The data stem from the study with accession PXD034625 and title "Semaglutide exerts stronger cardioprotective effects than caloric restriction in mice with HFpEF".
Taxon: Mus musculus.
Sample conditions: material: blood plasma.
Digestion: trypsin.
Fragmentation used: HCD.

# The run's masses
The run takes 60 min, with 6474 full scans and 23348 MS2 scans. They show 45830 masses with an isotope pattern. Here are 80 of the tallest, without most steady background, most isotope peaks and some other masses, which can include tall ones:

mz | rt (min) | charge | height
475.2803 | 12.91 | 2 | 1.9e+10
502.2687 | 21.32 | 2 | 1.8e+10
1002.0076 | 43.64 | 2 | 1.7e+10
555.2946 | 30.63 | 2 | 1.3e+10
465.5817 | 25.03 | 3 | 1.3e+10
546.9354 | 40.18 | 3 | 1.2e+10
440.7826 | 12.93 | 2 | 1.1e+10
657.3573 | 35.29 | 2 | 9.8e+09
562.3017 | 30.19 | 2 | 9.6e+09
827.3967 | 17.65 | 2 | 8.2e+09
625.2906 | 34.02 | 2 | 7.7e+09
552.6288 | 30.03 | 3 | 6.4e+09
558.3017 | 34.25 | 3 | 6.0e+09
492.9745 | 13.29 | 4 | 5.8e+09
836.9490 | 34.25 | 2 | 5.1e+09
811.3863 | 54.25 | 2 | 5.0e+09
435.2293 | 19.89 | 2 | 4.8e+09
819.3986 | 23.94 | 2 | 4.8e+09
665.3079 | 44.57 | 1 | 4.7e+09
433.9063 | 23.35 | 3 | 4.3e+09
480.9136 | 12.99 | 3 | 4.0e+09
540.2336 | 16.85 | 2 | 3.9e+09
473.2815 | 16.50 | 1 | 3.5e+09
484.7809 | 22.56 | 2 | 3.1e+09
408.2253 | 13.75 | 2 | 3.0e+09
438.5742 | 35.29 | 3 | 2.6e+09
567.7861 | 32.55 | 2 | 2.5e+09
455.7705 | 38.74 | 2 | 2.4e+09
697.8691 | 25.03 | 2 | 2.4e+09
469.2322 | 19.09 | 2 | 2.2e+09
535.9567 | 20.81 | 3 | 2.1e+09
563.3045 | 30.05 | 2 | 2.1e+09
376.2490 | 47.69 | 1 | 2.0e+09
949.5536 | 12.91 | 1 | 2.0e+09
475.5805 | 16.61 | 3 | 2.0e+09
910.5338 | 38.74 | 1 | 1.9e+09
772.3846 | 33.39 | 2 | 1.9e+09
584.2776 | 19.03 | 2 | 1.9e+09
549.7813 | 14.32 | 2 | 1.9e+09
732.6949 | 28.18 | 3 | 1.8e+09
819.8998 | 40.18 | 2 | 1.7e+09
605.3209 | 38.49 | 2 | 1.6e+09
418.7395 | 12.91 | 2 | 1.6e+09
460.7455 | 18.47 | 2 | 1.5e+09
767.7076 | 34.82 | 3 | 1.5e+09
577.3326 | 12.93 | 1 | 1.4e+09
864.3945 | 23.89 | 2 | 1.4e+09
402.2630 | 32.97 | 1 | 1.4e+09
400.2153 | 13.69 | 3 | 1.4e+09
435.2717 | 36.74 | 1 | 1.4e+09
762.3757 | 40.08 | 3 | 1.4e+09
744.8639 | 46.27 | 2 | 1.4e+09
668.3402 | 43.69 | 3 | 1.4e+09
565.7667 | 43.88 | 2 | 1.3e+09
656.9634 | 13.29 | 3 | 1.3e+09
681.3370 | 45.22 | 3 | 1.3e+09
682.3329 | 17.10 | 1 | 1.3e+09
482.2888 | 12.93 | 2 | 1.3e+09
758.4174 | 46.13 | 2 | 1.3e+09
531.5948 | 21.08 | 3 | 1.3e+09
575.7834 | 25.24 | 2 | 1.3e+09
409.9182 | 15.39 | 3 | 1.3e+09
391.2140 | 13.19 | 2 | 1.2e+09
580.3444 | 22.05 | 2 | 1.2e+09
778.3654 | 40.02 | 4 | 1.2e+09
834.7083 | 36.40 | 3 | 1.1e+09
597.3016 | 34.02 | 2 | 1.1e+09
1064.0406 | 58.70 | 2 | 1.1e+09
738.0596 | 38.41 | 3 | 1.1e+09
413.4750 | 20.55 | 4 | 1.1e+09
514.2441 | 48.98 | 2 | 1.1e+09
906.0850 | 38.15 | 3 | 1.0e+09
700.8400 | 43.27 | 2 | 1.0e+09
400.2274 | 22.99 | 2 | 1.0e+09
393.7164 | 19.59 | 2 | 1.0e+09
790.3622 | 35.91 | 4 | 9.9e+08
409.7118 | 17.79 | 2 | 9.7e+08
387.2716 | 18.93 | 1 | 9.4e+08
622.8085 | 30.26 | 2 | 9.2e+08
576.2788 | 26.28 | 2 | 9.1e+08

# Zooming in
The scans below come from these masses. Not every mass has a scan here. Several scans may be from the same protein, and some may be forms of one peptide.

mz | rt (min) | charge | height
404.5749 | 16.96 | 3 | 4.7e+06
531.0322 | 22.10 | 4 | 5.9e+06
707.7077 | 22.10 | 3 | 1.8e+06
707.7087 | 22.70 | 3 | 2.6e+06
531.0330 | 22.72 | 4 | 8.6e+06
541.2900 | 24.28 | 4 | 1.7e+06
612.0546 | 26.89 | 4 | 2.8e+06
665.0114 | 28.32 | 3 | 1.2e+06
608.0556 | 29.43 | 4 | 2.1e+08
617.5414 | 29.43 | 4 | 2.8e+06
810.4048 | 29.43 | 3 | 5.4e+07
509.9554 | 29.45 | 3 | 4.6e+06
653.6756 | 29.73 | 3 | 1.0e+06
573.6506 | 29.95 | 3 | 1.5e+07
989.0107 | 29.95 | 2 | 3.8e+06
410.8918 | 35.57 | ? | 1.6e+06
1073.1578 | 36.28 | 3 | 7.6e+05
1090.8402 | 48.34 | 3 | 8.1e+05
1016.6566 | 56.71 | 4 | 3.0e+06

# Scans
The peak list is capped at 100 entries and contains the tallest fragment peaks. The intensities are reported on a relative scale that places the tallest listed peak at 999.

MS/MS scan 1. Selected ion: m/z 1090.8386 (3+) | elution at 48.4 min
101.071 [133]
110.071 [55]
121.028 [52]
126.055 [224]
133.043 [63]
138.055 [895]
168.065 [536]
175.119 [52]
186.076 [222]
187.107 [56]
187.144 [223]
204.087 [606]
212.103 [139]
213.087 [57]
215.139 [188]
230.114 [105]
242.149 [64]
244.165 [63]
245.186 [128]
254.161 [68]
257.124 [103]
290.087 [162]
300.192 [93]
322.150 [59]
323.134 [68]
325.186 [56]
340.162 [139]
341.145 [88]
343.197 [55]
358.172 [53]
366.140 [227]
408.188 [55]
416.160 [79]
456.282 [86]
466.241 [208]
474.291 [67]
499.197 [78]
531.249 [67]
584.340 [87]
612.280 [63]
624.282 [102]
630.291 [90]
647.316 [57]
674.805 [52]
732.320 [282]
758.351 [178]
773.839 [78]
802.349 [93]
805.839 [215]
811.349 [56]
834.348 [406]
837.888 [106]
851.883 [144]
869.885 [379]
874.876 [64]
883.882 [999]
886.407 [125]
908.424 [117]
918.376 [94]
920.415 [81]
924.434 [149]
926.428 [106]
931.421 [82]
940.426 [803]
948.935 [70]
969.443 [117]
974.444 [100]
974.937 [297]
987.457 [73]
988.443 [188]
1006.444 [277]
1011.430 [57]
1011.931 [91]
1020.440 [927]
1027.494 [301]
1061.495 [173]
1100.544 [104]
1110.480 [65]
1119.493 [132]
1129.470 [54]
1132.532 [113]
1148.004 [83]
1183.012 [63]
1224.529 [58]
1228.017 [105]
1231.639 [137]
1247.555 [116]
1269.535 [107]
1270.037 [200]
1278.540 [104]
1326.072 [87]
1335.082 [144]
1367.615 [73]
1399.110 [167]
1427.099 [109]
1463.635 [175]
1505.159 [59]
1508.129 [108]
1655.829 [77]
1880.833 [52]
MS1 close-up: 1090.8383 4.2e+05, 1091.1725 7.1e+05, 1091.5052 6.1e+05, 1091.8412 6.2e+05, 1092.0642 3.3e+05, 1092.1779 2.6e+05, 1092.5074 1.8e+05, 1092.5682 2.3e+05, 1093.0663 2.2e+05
Proposed sequence: RPPDAGGC[Carbamidomethyl]LHADTDM[Oxidation]GVLC[Carbamidomethyl]PTGC[Carbamidomethyl]TLQQTLL
How sure: confident
Source protein: Fibrinogen beta chain (Fgb, Q8K0E8)
Fragment matches: 883.882: b17²⁺, 1020.440: b19²⁺, 940.426: b18²⁺, 834.348: b16²⁺, 732.320: b14²⁺, 187.144: int TL-CO, 805.839: b15²⁺, 466.241: b4, 1270.037: b24-NH3²⁺, 215.139: int TL, 1463.635: b14, 1061.495: b10, 1399.110: b26²⁺, 924.434: b9, 1335.082: b25²⁺, 212.103: int QT-H2O, 340.162: int QQT-H2O, 1231.639: y11, 101.071: Q immonium, 1119.493: b21²⁺, 245.186: y2, 1247.555: b12, 1132.532: b11, 1269.535: b24-H2O²⁺, 1228.017: b23²⁺, 230.114: int QT, 1278.540: b24²⁺, 257.124: int QQ, 624.282: b12²⁺, 1011.931: b19-NH3²⁺, 630.291: int PTGC[Carbamidomethyl]TL, 341.145: int PDAG, 584.340: y5-H2O, 1326.072: b25-H2O²⁺, 456.282: y4-H2O, 1148.004: b22²⁺, 931.421: b18-H2O²⁺, 416.160: int C[Carbamidomethyl]PTG, 1367.615: y25²⁺, 254.161: b2, 474.291: y4, 531.249: b10²⁺, 1110.480: b21-H2O²⁺, 242.149: int LQ, 874.876: b17-H2O²⁺, 133.043: C(cam) immonium, 1505.159: b28-NH3²⁺, 213.087: int PD, 1011.430: b19-H2O²⁺, 811.349: b8, 325.186: int TLQ-H2O, 110.071: H immonium, 343.197: int TLQ, 358.172: int QQT, 674.805: b13²⁺

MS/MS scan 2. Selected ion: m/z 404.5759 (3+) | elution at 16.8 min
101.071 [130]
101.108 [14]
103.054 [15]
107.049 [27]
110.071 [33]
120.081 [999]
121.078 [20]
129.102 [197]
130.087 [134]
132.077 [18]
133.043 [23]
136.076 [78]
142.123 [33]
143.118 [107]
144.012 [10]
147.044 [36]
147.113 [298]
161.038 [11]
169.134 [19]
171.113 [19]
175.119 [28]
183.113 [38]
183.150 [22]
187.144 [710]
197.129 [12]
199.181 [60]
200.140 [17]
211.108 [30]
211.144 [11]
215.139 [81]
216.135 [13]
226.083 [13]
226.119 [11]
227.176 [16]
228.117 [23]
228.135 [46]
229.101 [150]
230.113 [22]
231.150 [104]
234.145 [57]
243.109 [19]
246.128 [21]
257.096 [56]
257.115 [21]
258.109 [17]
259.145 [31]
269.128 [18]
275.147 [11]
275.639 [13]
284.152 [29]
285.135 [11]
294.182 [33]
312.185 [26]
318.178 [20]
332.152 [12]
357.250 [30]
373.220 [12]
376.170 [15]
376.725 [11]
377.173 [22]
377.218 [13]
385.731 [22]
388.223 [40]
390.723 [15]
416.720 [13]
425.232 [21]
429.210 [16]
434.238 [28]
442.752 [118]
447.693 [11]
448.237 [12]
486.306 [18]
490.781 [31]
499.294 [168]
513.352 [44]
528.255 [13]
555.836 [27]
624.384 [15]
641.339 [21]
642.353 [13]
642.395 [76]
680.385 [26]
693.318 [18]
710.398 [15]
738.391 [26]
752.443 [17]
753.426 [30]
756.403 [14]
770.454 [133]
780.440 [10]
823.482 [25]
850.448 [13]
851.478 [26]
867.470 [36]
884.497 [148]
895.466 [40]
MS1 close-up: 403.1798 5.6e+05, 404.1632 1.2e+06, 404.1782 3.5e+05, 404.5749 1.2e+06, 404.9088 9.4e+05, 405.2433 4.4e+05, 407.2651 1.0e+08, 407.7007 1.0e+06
Proposed sequence: TLLNQERPIK
How sure: confident
Source protein: Fibrinogen beta chain (Fgb, Q8K0E8)
Fragment matches: 187.144: a2, 147.113: y1, 129.102: y1-H2O, 499.294: y8²⁺, 884.497: y7, 130.087: y1-NH3, 770.454: y6, 101.071: Q immonium, 442.752: y7²⁺, 215.139: b2, 642.395: y5, 199.181: int LL-CO, 228.135: int LN, 513.352: y4, 867.470: y7-NH3, 490.781: y8-NH3²⁺, 753.426: y6-NH3, 357.250: y3, 434.238: y7-NH3²⁺, 555.836: y9²⁺, 183.150: int PI-CO, 385.731: y6²⁺, 230.113: int QE-CO, 243.109: int NQ, 258.109: int QE, 752.443: y6-H2O, 200.140: int LN-CO, 227.176: int LL, 624.384: y5-H2O, 101.108: K immonium, 528.255: int NQER, 377.218: y6-NH3²⁺, 197.129: b2-H2O, 376.725: y6-H2O²⁺, 211.144: int PI

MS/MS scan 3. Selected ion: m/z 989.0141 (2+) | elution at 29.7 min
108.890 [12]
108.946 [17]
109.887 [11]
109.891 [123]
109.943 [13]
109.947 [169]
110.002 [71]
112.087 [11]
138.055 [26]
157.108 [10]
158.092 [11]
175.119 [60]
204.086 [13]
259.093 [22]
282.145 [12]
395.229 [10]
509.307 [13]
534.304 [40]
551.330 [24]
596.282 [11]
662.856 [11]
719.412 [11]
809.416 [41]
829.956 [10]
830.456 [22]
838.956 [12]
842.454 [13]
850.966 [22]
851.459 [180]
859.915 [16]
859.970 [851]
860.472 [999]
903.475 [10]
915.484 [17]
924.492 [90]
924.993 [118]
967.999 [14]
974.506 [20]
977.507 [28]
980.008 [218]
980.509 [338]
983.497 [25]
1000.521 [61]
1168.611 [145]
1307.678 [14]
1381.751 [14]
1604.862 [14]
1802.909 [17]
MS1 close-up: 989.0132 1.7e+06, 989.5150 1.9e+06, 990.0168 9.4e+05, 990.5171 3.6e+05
Proposed sequence: EEPPSLRPAPPPISGGGYR
How sure: confident
Source protein: Fibrinogen beta chain (Fgb, Q8K0E8)
Fragment matches: 860.472: y17²⁺ M+1, 859.970: y17²⁺, 980.509: prec-NH3²⁺, 980.008: prec-H2O²⁺, 851.459: y17-NH3²⁺, 1168.611: y12, 924.993: y18²⁺ M+1, 924.492: y18²⁺, 1000.521: y10, 175.119: y1, 809.416: b7, 977.507: b9, 983.497: y10-NH3, 551.330: int PPSLR, 259.093: b2, 850.966: y17-H2O²⁺, 915.484: y18-H2O²⁺, 1802.909: b18, 1307.678: y13-NH3, 1604.862: y16-NH3, 1381.751: b13, 282.145: int PPS, 596.282: y6, 158.092: y1-NH3, 112.087: R-NH3 immonium, 662.856: y13²⁺, 903.475: y9, 157.108: y1-H2O, 395.229: int PPSL

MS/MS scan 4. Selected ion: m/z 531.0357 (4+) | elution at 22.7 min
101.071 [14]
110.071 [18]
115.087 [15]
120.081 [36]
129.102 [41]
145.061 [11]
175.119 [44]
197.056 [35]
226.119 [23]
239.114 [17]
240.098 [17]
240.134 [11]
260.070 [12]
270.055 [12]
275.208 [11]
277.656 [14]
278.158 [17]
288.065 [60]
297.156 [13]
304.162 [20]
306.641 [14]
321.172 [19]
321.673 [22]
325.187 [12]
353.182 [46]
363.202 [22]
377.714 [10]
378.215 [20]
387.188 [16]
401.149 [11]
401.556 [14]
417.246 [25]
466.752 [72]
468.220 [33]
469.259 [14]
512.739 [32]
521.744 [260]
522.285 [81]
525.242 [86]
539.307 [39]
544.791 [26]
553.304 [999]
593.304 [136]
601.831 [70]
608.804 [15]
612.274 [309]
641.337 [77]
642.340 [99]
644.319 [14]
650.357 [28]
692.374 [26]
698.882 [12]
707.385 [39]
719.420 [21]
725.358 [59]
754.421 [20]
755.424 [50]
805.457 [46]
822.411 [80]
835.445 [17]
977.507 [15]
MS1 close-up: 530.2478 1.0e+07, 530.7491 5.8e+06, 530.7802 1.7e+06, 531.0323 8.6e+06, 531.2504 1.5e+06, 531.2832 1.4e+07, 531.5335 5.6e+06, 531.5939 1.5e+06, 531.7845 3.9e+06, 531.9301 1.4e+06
Proposed sequence: not identified

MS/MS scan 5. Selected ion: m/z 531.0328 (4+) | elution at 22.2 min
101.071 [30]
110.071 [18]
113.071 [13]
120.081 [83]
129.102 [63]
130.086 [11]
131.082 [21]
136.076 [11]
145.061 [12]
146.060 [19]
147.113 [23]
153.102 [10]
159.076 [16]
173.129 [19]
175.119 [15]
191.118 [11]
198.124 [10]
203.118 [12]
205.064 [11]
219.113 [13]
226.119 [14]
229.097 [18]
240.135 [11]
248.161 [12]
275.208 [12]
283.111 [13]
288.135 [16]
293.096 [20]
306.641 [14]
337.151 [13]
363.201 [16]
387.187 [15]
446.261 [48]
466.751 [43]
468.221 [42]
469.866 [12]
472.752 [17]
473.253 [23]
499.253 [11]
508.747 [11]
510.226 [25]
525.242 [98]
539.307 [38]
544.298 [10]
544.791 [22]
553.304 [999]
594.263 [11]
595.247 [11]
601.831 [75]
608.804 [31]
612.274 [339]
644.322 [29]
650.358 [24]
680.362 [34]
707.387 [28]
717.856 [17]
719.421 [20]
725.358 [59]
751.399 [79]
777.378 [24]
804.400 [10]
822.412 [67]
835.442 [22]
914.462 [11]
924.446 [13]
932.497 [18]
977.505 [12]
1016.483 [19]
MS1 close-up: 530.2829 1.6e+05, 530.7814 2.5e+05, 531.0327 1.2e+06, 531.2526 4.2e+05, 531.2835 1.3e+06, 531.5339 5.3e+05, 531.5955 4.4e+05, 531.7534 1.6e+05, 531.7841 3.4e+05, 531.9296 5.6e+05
Proposed sequence: none found

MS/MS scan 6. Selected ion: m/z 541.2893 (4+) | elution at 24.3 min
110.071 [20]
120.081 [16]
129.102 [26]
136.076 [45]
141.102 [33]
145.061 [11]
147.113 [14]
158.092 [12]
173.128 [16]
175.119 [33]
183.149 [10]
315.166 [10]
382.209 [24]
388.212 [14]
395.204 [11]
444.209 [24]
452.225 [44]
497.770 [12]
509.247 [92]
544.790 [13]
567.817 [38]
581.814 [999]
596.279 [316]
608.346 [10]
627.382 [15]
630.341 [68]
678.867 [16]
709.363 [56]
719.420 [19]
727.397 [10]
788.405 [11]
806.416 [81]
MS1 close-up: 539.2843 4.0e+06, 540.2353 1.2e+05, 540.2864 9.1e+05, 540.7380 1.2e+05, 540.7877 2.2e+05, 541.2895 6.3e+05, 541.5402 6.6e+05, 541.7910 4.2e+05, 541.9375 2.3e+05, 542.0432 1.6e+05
Proposed sequence: KE[Carbamidomethyl]EPPSLRPAPPPISGGGYR
How sure: possible
Other contenders: [Carbamidomethyl]-KEEPPSLRPAPPPISGGGYR (unlikely); K[Carbamidomethyl]EEPPSLRPAPPPISGGGYR (unlikely)
These differ only in where the modification sits.
Source protein: Fibrinogen beta chain (Fgb, Q8K0E8), if the peptide is right
Fragment matches (top candidate): 581.814: b10²⁺, 596.279: y6, 509.247: y5, 806.416: y8, 630.341: b11²⁺, 709.363: y7, 136.076: Y immonium, 452.225: y4, 175.119: y1, 444.209: b3, 678.867: b12²⁺, 388.212: b10³⁺, 497.770: b8²⁺, 158.092: y1-NH3, 145.061: int SG, 395.204: y3, 788.405: y8-H2O, 315.166: b2, 727.397: b13²⁺

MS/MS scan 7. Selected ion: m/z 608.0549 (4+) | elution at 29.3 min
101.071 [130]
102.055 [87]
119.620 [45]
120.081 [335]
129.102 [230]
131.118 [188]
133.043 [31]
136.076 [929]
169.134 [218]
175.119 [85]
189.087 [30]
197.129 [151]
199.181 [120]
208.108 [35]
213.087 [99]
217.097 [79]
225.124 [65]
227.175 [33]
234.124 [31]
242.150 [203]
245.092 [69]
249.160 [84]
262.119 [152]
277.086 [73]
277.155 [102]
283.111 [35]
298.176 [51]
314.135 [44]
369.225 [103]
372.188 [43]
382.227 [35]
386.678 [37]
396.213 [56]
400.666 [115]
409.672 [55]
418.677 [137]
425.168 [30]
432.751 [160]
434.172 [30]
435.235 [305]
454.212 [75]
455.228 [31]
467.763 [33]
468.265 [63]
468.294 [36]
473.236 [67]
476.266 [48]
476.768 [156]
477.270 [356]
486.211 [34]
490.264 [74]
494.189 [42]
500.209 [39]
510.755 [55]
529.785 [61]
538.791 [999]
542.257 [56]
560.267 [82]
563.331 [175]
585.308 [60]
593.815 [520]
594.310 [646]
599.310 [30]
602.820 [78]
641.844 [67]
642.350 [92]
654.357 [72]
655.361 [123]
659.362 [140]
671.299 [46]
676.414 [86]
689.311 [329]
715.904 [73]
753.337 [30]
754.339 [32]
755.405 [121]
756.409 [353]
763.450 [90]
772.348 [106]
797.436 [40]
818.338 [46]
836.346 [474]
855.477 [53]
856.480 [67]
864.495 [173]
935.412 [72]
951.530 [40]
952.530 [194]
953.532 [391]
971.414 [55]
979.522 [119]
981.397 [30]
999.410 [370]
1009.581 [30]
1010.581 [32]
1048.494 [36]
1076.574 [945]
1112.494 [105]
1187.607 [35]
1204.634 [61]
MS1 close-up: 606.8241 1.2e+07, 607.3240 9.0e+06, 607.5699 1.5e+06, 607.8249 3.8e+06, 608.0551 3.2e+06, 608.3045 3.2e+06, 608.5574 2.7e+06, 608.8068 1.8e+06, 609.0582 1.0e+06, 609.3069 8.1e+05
Proposed sequence: KGGETSEM[Oxidation]YLIQPDTSIKPYR
How sure: confident
Source protein: Fibrinogen beta chain (Fgb, Q8K0E8)
Fragment matches: 538.791: y9²⁺, 1076.574: y9, 136.076: Y immonium, 594.310: y10-NH3²⁺, 593.815: y10-H2O²⁺, 836.346: b8, 999.410: b9, 689.311: b7, 435.235: y3, 242.150: int IQ, 563.331: y4, 864.495: y7, 432.751: y7²⁺, 659.362: y11²⁺, 418.677: b8²⁺, 101.071: Q immonium, 199.181: int LI-CO, 979.522: y8, 772.348: b8-CH4SO, 1112.494: b10, 277.155: int YL, 213.087: int PD, 642.350: int PDTSIK, 763.450: y6, 102.055: E immonium, 676.414: y5, 175.119: y1, 249.160: int YL-CO, 560.267: b6, 602.820: y10²⁺, 490.264: y8²⁺, 715.904: y12²⁺, 277.086: int EM[Oxidation], 935.412: b9-CH4SO, 473.236: b5, 1204.634: y10, 529.785: y9-H2O²⁺, 542.257: b6-H2O, 971.414: a9, 409.672: b8-H2O²⁺, 671.299: b7-H2O, 818.338: b8-H2O, 314.135: int PDT, 372.188: b4, 797.436: y13²⁺, 500.209: b9²⁺, 1048.494: b10-CH4SO, 382.227: y6²⁺, 1187.607: y10-NH3, 227.175: int LI, 455.228: b5-H2O, 981.397: b9-H2O, 189.087: int TS
Probable second peptide in the scan: FNPVTGEVPPR [z=2] - 262.119: b2, 369.225: y3, 468.294: y4, 654.357: y6, 755.405: y7, 951.530: y9

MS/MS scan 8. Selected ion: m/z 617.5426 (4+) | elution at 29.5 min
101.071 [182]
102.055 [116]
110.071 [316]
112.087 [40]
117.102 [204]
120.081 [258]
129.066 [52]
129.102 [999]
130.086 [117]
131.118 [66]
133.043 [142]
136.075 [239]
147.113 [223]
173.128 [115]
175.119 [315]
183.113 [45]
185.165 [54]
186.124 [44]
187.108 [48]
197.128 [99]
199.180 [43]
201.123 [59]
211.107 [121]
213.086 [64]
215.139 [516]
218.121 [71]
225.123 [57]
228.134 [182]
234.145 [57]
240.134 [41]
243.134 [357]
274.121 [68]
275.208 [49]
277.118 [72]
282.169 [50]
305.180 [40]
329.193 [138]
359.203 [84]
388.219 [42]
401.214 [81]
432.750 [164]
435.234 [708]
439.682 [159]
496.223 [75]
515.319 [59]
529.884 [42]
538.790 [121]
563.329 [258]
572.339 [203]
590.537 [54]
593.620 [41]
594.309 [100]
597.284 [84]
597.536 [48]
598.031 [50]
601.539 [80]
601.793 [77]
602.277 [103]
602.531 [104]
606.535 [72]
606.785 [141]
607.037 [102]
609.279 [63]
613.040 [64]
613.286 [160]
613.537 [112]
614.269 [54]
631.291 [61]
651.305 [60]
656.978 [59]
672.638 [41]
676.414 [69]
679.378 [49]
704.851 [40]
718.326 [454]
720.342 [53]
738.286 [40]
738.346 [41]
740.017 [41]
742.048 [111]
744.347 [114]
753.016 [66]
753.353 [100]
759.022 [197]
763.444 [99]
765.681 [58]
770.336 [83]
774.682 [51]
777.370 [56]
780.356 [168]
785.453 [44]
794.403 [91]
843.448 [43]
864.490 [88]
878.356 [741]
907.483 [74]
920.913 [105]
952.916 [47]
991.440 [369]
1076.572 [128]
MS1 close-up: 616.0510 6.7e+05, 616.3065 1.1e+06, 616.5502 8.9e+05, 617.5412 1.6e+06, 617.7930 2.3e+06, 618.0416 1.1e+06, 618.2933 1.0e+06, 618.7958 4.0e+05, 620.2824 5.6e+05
Proposed sequence: KGGETSEM[Oxidation]YLIQPDTSIKPYR with a calcium ion in place of two protons (+37.947 Da); the site is not settled
How sure: possible
Source protein: Fibrinogen beta chain (Fgb, Q8K0E8), if the peptide is right
Fragment matches: 435.234: y3, 175.119: y1, 563.329: y4, 136.075: Y immonium, 101.071: Q immonium, 780.356: y20³⁺, 432.750: y7²⁺, 613.286: prec-NH3⁴⁺, 1076.572: y9, 538.790: y9²⁺, 102.055: E immonium, 613.537: prec-NH3⁴⁺ M+1, 594.309: y10-NH3²⁺, 763.444: y6, 864.490: y7, 601.539: prec-CH4SO⁴⁺, 601.793: prec-CH4SO⁴⁺ M+1, 218.121: y3²⁺, 676.414: y5, 613.040: prec-H2O⁴⁺, 282.169: y4²⁺, 952.916: b17²⁺, 186.124: b2, 112.087: R-NH3 immonium

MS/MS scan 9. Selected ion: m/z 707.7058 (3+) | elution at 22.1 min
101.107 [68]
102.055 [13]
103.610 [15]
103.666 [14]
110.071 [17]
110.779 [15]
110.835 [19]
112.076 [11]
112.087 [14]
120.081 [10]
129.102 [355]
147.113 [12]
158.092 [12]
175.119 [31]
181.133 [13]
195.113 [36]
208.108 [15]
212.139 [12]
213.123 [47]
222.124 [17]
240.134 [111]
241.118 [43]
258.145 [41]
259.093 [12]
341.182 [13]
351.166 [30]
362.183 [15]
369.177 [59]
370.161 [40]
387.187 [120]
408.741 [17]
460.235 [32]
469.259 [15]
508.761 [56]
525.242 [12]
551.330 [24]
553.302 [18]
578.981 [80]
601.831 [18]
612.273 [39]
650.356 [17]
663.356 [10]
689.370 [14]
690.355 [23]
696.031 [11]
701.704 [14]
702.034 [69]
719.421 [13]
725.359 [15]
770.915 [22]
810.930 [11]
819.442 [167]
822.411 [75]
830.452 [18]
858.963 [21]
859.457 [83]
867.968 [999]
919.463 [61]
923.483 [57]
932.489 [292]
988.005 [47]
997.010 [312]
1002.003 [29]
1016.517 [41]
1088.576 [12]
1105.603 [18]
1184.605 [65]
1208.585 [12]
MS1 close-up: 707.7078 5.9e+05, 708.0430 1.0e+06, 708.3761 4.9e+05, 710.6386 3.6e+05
Proposed sequence: unknown

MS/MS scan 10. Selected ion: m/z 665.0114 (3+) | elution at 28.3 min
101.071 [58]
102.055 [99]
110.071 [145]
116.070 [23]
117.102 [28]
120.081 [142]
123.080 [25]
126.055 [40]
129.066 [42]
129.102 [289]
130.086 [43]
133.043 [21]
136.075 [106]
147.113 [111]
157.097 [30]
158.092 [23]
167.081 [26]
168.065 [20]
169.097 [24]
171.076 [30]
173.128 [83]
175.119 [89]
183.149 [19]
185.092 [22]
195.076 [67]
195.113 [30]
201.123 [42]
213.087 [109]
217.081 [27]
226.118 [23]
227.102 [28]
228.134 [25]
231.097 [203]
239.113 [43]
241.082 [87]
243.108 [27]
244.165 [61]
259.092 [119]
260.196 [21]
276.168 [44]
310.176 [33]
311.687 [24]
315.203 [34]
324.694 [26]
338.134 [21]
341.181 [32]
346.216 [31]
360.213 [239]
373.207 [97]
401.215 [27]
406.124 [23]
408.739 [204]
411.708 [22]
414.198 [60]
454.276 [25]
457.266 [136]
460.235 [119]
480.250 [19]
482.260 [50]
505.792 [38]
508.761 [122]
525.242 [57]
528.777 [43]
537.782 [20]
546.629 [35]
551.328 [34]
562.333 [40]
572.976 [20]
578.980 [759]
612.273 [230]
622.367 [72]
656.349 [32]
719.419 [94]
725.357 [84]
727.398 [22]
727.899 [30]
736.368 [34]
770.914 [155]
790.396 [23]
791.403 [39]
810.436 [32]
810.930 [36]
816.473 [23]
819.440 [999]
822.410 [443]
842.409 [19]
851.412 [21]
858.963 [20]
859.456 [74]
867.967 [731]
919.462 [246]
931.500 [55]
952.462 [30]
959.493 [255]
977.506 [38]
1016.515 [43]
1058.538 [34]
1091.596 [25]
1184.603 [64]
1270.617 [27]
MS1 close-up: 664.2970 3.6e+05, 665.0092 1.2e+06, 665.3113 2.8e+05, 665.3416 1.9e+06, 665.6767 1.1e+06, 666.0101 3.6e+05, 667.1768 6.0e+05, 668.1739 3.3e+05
Proposed sequence: unidentified

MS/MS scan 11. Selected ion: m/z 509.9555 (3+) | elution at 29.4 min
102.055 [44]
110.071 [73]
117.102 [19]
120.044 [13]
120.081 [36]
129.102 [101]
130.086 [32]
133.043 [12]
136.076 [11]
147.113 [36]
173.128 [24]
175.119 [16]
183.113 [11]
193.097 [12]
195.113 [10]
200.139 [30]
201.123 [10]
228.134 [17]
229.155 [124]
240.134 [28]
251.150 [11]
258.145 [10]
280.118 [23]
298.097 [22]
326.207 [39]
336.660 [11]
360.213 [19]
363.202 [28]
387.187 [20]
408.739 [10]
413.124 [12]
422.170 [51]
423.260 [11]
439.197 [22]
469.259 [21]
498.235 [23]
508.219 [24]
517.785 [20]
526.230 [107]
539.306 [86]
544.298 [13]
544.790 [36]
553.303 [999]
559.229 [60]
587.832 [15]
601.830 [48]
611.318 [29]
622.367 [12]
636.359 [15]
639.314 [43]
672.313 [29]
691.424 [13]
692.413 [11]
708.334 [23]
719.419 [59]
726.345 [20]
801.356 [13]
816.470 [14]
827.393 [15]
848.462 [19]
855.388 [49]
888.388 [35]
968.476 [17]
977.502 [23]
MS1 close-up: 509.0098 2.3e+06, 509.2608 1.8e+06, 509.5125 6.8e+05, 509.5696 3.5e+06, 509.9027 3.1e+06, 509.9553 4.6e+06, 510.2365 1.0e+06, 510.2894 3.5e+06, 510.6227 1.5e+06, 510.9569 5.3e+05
Proposed sequence: KEEPPSLRPAPPPI
How sure: confident
Source protein: Fibrinogen beta chain (Fgb, Q8K0E8)
Fragment matches: 553.303: b10²⁺, 229.155: y2, 601.830: b11²⁺, 102.055: E immonium, 326.207: y3, 544.790: b10-NH3²⁺, 363.202: int PAPP, 240.134: b2-H2O, 173.128: int SL-CO, 469.259: b8²⁺, 387.187: b3, 517.785: b9²⁺, 544.298: b10-H2O²⁺, 622.367: int PSLRPA, 183.113: int SL-H2O, 423.260: y4, 195.113: int PP, 258.145: b2, 201.123: int SL

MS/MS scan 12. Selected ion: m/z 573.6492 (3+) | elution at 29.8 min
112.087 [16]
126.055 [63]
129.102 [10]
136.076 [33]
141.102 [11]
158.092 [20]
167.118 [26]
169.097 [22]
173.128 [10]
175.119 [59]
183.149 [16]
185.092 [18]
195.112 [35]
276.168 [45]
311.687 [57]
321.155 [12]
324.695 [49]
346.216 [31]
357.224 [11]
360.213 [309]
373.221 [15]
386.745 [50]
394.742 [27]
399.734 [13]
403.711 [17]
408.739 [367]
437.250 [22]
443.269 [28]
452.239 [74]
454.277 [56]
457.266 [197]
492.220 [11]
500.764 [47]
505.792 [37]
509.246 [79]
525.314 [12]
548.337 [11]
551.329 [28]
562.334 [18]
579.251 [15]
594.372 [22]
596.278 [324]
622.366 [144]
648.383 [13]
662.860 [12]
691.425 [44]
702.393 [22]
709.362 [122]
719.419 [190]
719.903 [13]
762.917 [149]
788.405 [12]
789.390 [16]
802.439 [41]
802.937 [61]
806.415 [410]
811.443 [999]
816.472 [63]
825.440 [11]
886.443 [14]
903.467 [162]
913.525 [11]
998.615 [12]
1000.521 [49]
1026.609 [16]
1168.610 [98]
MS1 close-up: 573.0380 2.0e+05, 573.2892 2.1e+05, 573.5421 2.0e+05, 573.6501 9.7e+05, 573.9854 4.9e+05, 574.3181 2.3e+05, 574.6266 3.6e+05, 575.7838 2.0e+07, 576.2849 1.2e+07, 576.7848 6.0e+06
Against scan 3, this peptide measures about 258.09 Da lighter. Recurring here: scan 3's y1, y6, y9, y10 and y12. Moved by the same mass: scan 3's b7 to 551.329 (b5 here), b9 to 719.419 (b7 here).
Proposed sequence: PPSLRPAPPPISGGGYR
How sure: confident
Source protein: Fibrinogen beta chain (Fgb, Q8K0E8)
Fragment matches: 811.443: y16²⁺, 806.415: y8, 408.739: b8²⁺, 596.278: y6, 360.213: b7²⁺, 457.266: b9²⁺, 719.419: b7, 903.467: y9, 762.917: y15²⁺, 622.366: int PSLRPA, 709.362: y7, 1168.610: y12, 509.246: y5, 452.239: y9²⁺, 816.472: b8, 802.937: y16-NH3²⁺, 175.119: y1, 454.277: int PSLR, 1000.521: y10, 324.695: b6²⁺, 500.764: y10²⁺, 276.168: b5²⁺, 691.425: a7, 802.439: y16-H2O²⁺, 505.792: b10²⁺, 195.112: b2, 136.076: Y immonium, 551.329: b5, 167.118: a2, 169.097: int PA, 702.393: b7-NH3, 158.092: y1-NH3, 562.334: b11²⁺, 185.092: int PS, 403.711: y8²⁺, 112.087: R-NH3 immonium, 789.390: y8-NH3, 579.251: y6-NH3, 886.443: y9-NH3, 648.383: b6, 399.734: b8-H2O²⁺, 321.155: y2-NH3, 788.405: y8-H2O, 141.102: int PA-CO, 492.220: y5-NH3, 357.224: int SLR, 913.525: b9

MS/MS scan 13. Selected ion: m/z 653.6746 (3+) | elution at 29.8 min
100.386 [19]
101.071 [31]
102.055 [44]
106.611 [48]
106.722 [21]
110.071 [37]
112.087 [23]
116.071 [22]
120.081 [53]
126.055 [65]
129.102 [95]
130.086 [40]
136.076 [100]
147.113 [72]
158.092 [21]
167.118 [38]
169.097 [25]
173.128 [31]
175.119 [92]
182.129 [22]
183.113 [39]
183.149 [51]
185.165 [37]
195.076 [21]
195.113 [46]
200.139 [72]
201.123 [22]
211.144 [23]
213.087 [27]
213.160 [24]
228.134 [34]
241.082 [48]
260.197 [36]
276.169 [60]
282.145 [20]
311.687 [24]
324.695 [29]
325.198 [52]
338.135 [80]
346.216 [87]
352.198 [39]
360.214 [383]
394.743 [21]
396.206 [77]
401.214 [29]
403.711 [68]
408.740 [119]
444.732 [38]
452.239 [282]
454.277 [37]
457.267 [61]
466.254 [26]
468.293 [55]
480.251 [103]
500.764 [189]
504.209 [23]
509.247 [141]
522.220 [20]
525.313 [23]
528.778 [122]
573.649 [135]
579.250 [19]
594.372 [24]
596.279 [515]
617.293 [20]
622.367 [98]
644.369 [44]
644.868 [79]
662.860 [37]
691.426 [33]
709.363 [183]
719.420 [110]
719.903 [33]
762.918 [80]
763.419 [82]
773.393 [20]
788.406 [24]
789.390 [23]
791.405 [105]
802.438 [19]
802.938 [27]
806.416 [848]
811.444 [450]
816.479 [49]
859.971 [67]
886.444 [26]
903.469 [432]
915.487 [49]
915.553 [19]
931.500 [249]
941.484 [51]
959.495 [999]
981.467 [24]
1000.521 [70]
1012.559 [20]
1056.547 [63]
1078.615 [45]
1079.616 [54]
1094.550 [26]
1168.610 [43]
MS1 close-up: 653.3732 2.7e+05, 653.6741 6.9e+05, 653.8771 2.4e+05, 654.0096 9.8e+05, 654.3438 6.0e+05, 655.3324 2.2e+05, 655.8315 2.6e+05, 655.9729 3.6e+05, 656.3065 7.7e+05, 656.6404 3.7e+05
Compared with scan 3, this peptide measures about 18.01 Da lighter. Shared peaks include scan 3's y1, y6, y9, y10, y12, y13²⁺ and y17²⁺. Moved by the same mass, divided by the ion's charge: scan 3's b2 to 241.082, b7 to 791.405, b9 to 959.495, y18²⁺ to 915.487.
Proposed sequence: EE[Dehydrated]PPSLRPAPPPISGGGYR
How sure: likely
Other contenders: E[Dehydrated]EPPSLRPAPPPISGGGYR (unlikely)
These differ only in where the modification sits.
Source protein: Fibrinogen beta chain (Fgb, Q8K0E8)
Fragment matches (top candidate): 959.495: b9, 806.416: y8, 596.279: y6, 811.444: y16²⁺, 903.469: y9, 452.239: y9²⁺, 931.500: a9, 500.764: y10²⁺, 709.363: y7, 509.247: y5, 573.649: y17³⁺, 528.778: b10²⁺, 791.405: b7, 480.251: b9²⁺, 136.076: Y immonium, 622.367: int PSLRPA, 175.119: y1, 763.419: y15²⁺ M+1, 762.918: y15²⁺, 338.135: b3, 396.206: b7²⁺, 1000.521: y10, 403.711: y8²⁺, 859.971: y17²⁺, 1056.547: b10, 325.198: int RPA, 183.149: int PI-CO, 941.484: b9-H2O, 915.487: y18²⁺, 241.082: b2, 195.113: int PP, 102.055: a1, 1168.610: y12, 183.113: int SL-H2O, 444.732: b8²⁺, 167.118: int PP-CO, 454.277: int PSLR, 662.860: y13²⁺, 173.128: int SL-CO, 213.087: a2, 802.938: y16-NH3²⁺, 886.444: y9-NH3, 169.097: int PA, 788.406: y8-H2O, 789.390: y8-NH3, 504.209: b5-H2O, 112.087: R-NH3 immonium, 211.144: int PI, 201.123: int SL, 158.092: y1-NH3, 282.145: int PPS, 773.393: b7-H2O, 522.220: b5, 617.293: b6-H2O, 579.250: y6-NH3, 802.438: y16-H2O²⁺

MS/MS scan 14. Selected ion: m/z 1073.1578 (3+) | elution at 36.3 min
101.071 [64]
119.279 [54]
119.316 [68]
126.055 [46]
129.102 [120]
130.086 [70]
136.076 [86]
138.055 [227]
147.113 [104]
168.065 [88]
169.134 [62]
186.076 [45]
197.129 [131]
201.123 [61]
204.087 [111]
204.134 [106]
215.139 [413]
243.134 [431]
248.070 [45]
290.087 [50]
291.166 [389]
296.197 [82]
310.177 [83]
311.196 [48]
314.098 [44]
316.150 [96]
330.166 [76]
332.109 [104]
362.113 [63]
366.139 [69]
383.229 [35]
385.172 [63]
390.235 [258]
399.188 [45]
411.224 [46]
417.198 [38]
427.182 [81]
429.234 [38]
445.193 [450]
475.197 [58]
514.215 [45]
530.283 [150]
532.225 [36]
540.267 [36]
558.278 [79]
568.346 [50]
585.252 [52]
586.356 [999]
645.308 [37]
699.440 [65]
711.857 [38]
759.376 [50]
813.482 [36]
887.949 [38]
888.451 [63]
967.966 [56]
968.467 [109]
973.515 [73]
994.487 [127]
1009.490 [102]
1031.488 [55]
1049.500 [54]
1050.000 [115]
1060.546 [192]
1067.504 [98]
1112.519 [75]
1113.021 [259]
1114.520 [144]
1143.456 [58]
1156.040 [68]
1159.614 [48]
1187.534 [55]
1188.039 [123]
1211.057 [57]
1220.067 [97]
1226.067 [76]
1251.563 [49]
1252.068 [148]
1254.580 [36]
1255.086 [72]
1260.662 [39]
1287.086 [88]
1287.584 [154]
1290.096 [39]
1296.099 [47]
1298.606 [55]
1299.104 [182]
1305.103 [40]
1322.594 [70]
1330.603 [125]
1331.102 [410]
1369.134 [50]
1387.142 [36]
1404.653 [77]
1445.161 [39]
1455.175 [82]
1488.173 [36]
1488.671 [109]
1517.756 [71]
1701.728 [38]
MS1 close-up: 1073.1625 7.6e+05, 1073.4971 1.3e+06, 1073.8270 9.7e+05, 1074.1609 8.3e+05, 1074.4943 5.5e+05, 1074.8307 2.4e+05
Proposed sequence: LESDISAQM[Oxidation]EYC[Carbamidomethyl]RTPC[Carbamidomethyl]TVSC[Carbamidomethyl]NIPVVSGK
How sure: confident
Source protein: Fibrinogen beta chain (Fgb, Q8K0E8)
Fragment matches: 586.356: y6, 445.193: b4, 243.134: b2, 215.139: a2, 291.166: y3, 390.235: y4, 1060.546: y10, 1287.584: y22²⁺ M+1, 530.283: a5, 197.129: int PV, 1330.603: y23²⁺, 1188.039: y20²⁺ M+1, 129.102: y1-H2O, 1050.000: y18²⁺ M+1, 1488.671: y26²⁺ M+1, 968.467: y17²⁺ M+1, 204.134: y2, 147.113: y1, 332.109: int ESD, 316.150: int SDI, 1287.086: y22²⁺, 136.076: Y immonium, 296.197: int PVV, 427.182: b4-H2O, 558.278: b5, 330.166: b3, 973.515: y9, 1255.086: y22-CH4SO²⁺, 1517.756: y14, 130.086: y1-NH3, 699.440: y7, 101.071: Q immonium, 888.451: y16²⁺ M+1, 362.113: int SC[Carbamidomethyl]N, 169.134: int PV-CO, 201.123: int IS, 475.197: int SC[Carbamidomethyl]NI, 967.966: y17²⁺, 1298.606: y23-CH4SO²⁺, 1187.534: y20²⁺, 1049.500: y18²⁺, 759.376: y14²⁺, 568.346: y6-H2O, 1251.563: y21²⁺, 1159.614: y11, 248.070: int SC[Carbamidomethyl], 314.098: int ESD-H2O, 1260.662: y12, 887.949: y16²⁺, 417.198: a4, 645.308: b6, 1387.142: y24²⁺, 540.267: b5-H2O, 1488.173: y26²⁺, 813.482: y8, 383.229: int PVVS

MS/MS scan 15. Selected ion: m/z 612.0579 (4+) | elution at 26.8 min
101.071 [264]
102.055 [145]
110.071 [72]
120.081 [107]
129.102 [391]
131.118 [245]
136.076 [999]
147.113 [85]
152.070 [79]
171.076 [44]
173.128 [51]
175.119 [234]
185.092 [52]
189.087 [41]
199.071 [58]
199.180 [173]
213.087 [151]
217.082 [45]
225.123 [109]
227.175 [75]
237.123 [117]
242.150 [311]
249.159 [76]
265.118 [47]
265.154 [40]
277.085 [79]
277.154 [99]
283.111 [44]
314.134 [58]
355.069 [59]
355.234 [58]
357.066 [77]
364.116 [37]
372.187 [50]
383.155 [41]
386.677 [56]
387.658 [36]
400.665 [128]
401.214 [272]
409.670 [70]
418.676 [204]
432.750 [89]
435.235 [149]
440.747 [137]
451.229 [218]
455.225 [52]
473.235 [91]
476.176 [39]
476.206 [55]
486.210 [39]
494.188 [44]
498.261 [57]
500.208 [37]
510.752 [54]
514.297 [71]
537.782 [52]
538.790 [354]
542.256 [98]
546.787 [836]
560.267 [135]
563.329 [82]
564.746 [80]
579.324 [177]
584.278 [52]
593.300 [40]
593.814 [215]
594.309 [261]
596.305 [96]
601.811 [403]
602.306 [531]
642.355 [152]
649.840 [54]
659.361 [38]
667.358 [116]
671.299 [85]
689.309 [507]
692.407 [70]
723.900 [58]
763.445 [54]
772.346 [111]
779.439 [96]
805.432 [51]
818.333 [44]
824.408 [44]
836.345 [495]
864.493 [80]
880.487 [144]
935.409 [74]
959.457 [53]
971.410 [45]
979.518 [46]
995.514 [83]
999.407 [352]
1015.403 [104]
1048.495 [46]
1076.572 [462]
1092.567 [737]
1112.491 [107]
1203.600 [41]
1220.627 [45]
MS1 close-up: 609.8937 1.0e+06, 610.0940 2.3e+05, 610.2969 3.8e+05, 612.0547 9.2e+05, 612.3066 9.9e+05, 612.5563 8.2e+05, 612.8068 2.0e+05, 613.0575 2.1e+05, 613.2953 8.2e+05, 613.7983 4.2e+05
Compared with scan 7, the neutral mass is about 16.01 Da heavier. Recurring here: that scan's b6, b7, b8, b8²⁺, b9, b9²⁺, b10 and y1. Shifted by that mass, divided by the ion's charge: that scan's y7 to 880.487, y7²⁺ to 440.747, y8 to 995.514, y8²⁺ to 498.261, y9 to 1092.567.
Proposed sequence: KGGETSEM[Oxidation]YLIQPDTSIKP[Oxidation]YR
How sure: likely
Source protein: Fibrinogen beta chain (Fgb, Q8K0E8), if the peptide is right
Fragment matches: 136.076: Y immonium, 546.787: y9²⁺, 1092.567: y9, 602.306: y10-NH3²⁺, 689.309: b7, 836.345: b8, 601.811: y10-H2O²⁺, 999.407: b9, 242.150: int IQ, 101.071: Q immonium, 175.119: y1, 451.229: y3, 418.676: b8²⁺, 579.324: y4, 199.180: int LI-CO, 213.087: int PD, 102.055: E immonium, 880.487: y7, 440.747: y7²⁺, 560.267: b6, 237.123: b5²⁺, 667.358: y11²⁺, 772.346: b8-CH4SO, 1112.491: b10, 277.154: int YL, 542.256: b6-H2O, 779.439: y6, 473.235: b5, 671.299: b7-H2O, 995.514: y8, 277.085: int EM[Oxidation], 249.159: int YL-CO, 227.175: int LI, 935.409: b9-CH4SO, 692.407: y5, 409.670: b8-H2O²⁺, 199.071: int SE-H2O, 355.234: int LIQ, 723.900: y12²⁺, 314.134: int PDT, 498.261: y8²⁺, 455.225: b5-H2O, 537.782: y9-H2O²⁺, 185.092: int PD-CO, 805.432: y13²⁺, 372.187: b4, 1048.495: b10-CH4SO, 1220.627: y10, 971.410: a9, 217.082: int SE, 818.333: b8-H2O, 171.076: int TS-H2O, 1203.600: y10-NH3, 189.087: int TS, 500.208: b9²⁺, 364.116: int SEM[Oxidation]

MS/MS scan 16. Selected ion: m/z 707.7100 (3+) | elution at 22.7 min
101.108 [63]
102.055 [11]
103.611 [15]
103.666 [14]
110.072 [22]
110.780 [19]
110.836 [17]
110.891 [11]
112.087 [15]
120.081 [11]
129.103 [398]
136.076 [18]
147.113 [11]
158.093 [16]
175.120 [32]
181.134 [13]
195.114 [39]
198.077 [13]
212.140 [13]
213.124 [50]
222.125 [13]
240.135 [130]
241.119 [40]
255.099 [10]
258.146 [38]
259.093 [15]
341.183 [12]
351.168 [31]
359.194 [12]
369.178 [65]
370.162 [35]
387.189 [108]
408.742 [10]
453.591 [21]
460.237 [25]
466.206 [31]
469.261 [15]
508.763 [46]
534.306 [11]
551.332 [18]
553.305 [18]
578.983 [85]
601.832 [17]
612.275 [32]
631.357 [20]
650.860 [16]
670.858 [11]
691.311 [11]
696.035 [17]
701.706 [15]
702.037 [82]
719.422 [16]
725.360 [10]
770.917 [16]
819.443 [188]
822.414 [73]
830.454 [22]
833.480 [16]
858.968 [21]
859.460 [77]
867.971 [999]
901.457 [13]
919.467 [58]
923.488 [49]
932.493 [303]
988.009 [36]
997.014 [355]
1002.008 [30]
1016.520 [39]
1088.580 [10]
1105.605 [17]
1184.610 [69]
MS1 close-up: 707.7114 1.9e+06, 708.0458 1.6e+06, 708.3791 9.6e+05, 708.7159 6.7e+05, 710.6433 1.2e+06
Proposed sequence: unassigned

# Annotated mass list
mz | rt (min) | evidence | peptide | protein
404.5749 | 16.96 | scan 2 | TLLNQERPIK | Fgb
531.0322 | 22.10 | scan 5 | unknown | -
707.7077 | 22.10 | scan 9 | unknown | -
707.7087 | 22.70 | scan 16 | unknown | -
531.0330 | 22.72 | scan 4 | unknown | -
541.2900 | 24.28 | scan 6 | KE[Carbamidomethyl]EPPSLRPAPPPISGGGYR (only a guess) | Fgb, if the peptide is right
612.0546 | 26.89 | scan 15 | KGGETSEM[Oxidation]YLIQPDTSIKP[Oxidation]YR (uncertain) | Fgb, if the peptide is right
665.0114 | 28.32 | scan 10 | unknown | -
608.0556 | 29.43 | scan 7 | KGGETSEM[Oxidation]YLIQPDTSIKPYR | Fgb
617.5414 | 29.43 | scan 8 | KGGETSEM[Oxidation]YLIQPDTSIKPYR with a calcium ion in place of two protons (+37.947 Da); the site is not settled (only a guess) | Fgb, if the peptide is right
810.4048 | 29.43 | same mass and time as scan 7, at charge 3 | KGGETSEM[Oxidation]YLIQPDTSIKPYR | Fgb
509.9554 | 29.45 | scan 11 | KEEPPSLRPAPPPI | Fgb
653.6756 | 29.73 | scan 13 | EE[Dehydrated]PPSLRPAPPPISGGGYR (site uncertain) | Fgb
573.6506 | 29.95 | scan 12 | PPSLRPAPPPISGGGYR | Fgb
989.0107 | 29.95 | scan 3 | EEPPSLRPAPPPISGGGYR | Fgb
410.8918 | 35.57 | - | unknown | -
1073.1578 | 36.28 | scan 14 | LESDISAQM[Oxidation]EYC[Carbamidomethyl]RTPC[Carbamidomethyl]TVSC[Carbamidomethyl]NIPVVSGK | Fgb
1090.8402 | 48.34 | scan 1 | RPPDAGGC[Carbamidomethyl]LHADTDM[Oxidation]GVLC[Carbamidomethyl]PTGC[Carbamidomethyl]TLQQTLL | Fgb
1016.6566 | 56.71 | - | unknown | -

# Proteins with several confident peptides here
- Scans 1, 2, 3, 7, 11, 12, 13 and 14: 7 peptides of Fibrinogen beta chain (Fgb, Q8K0E8). These scans cover residues 43-62, 78-114, 202-229 and 237-257 of its 481 residues. Scans 6, 8 and 15 may belong here too.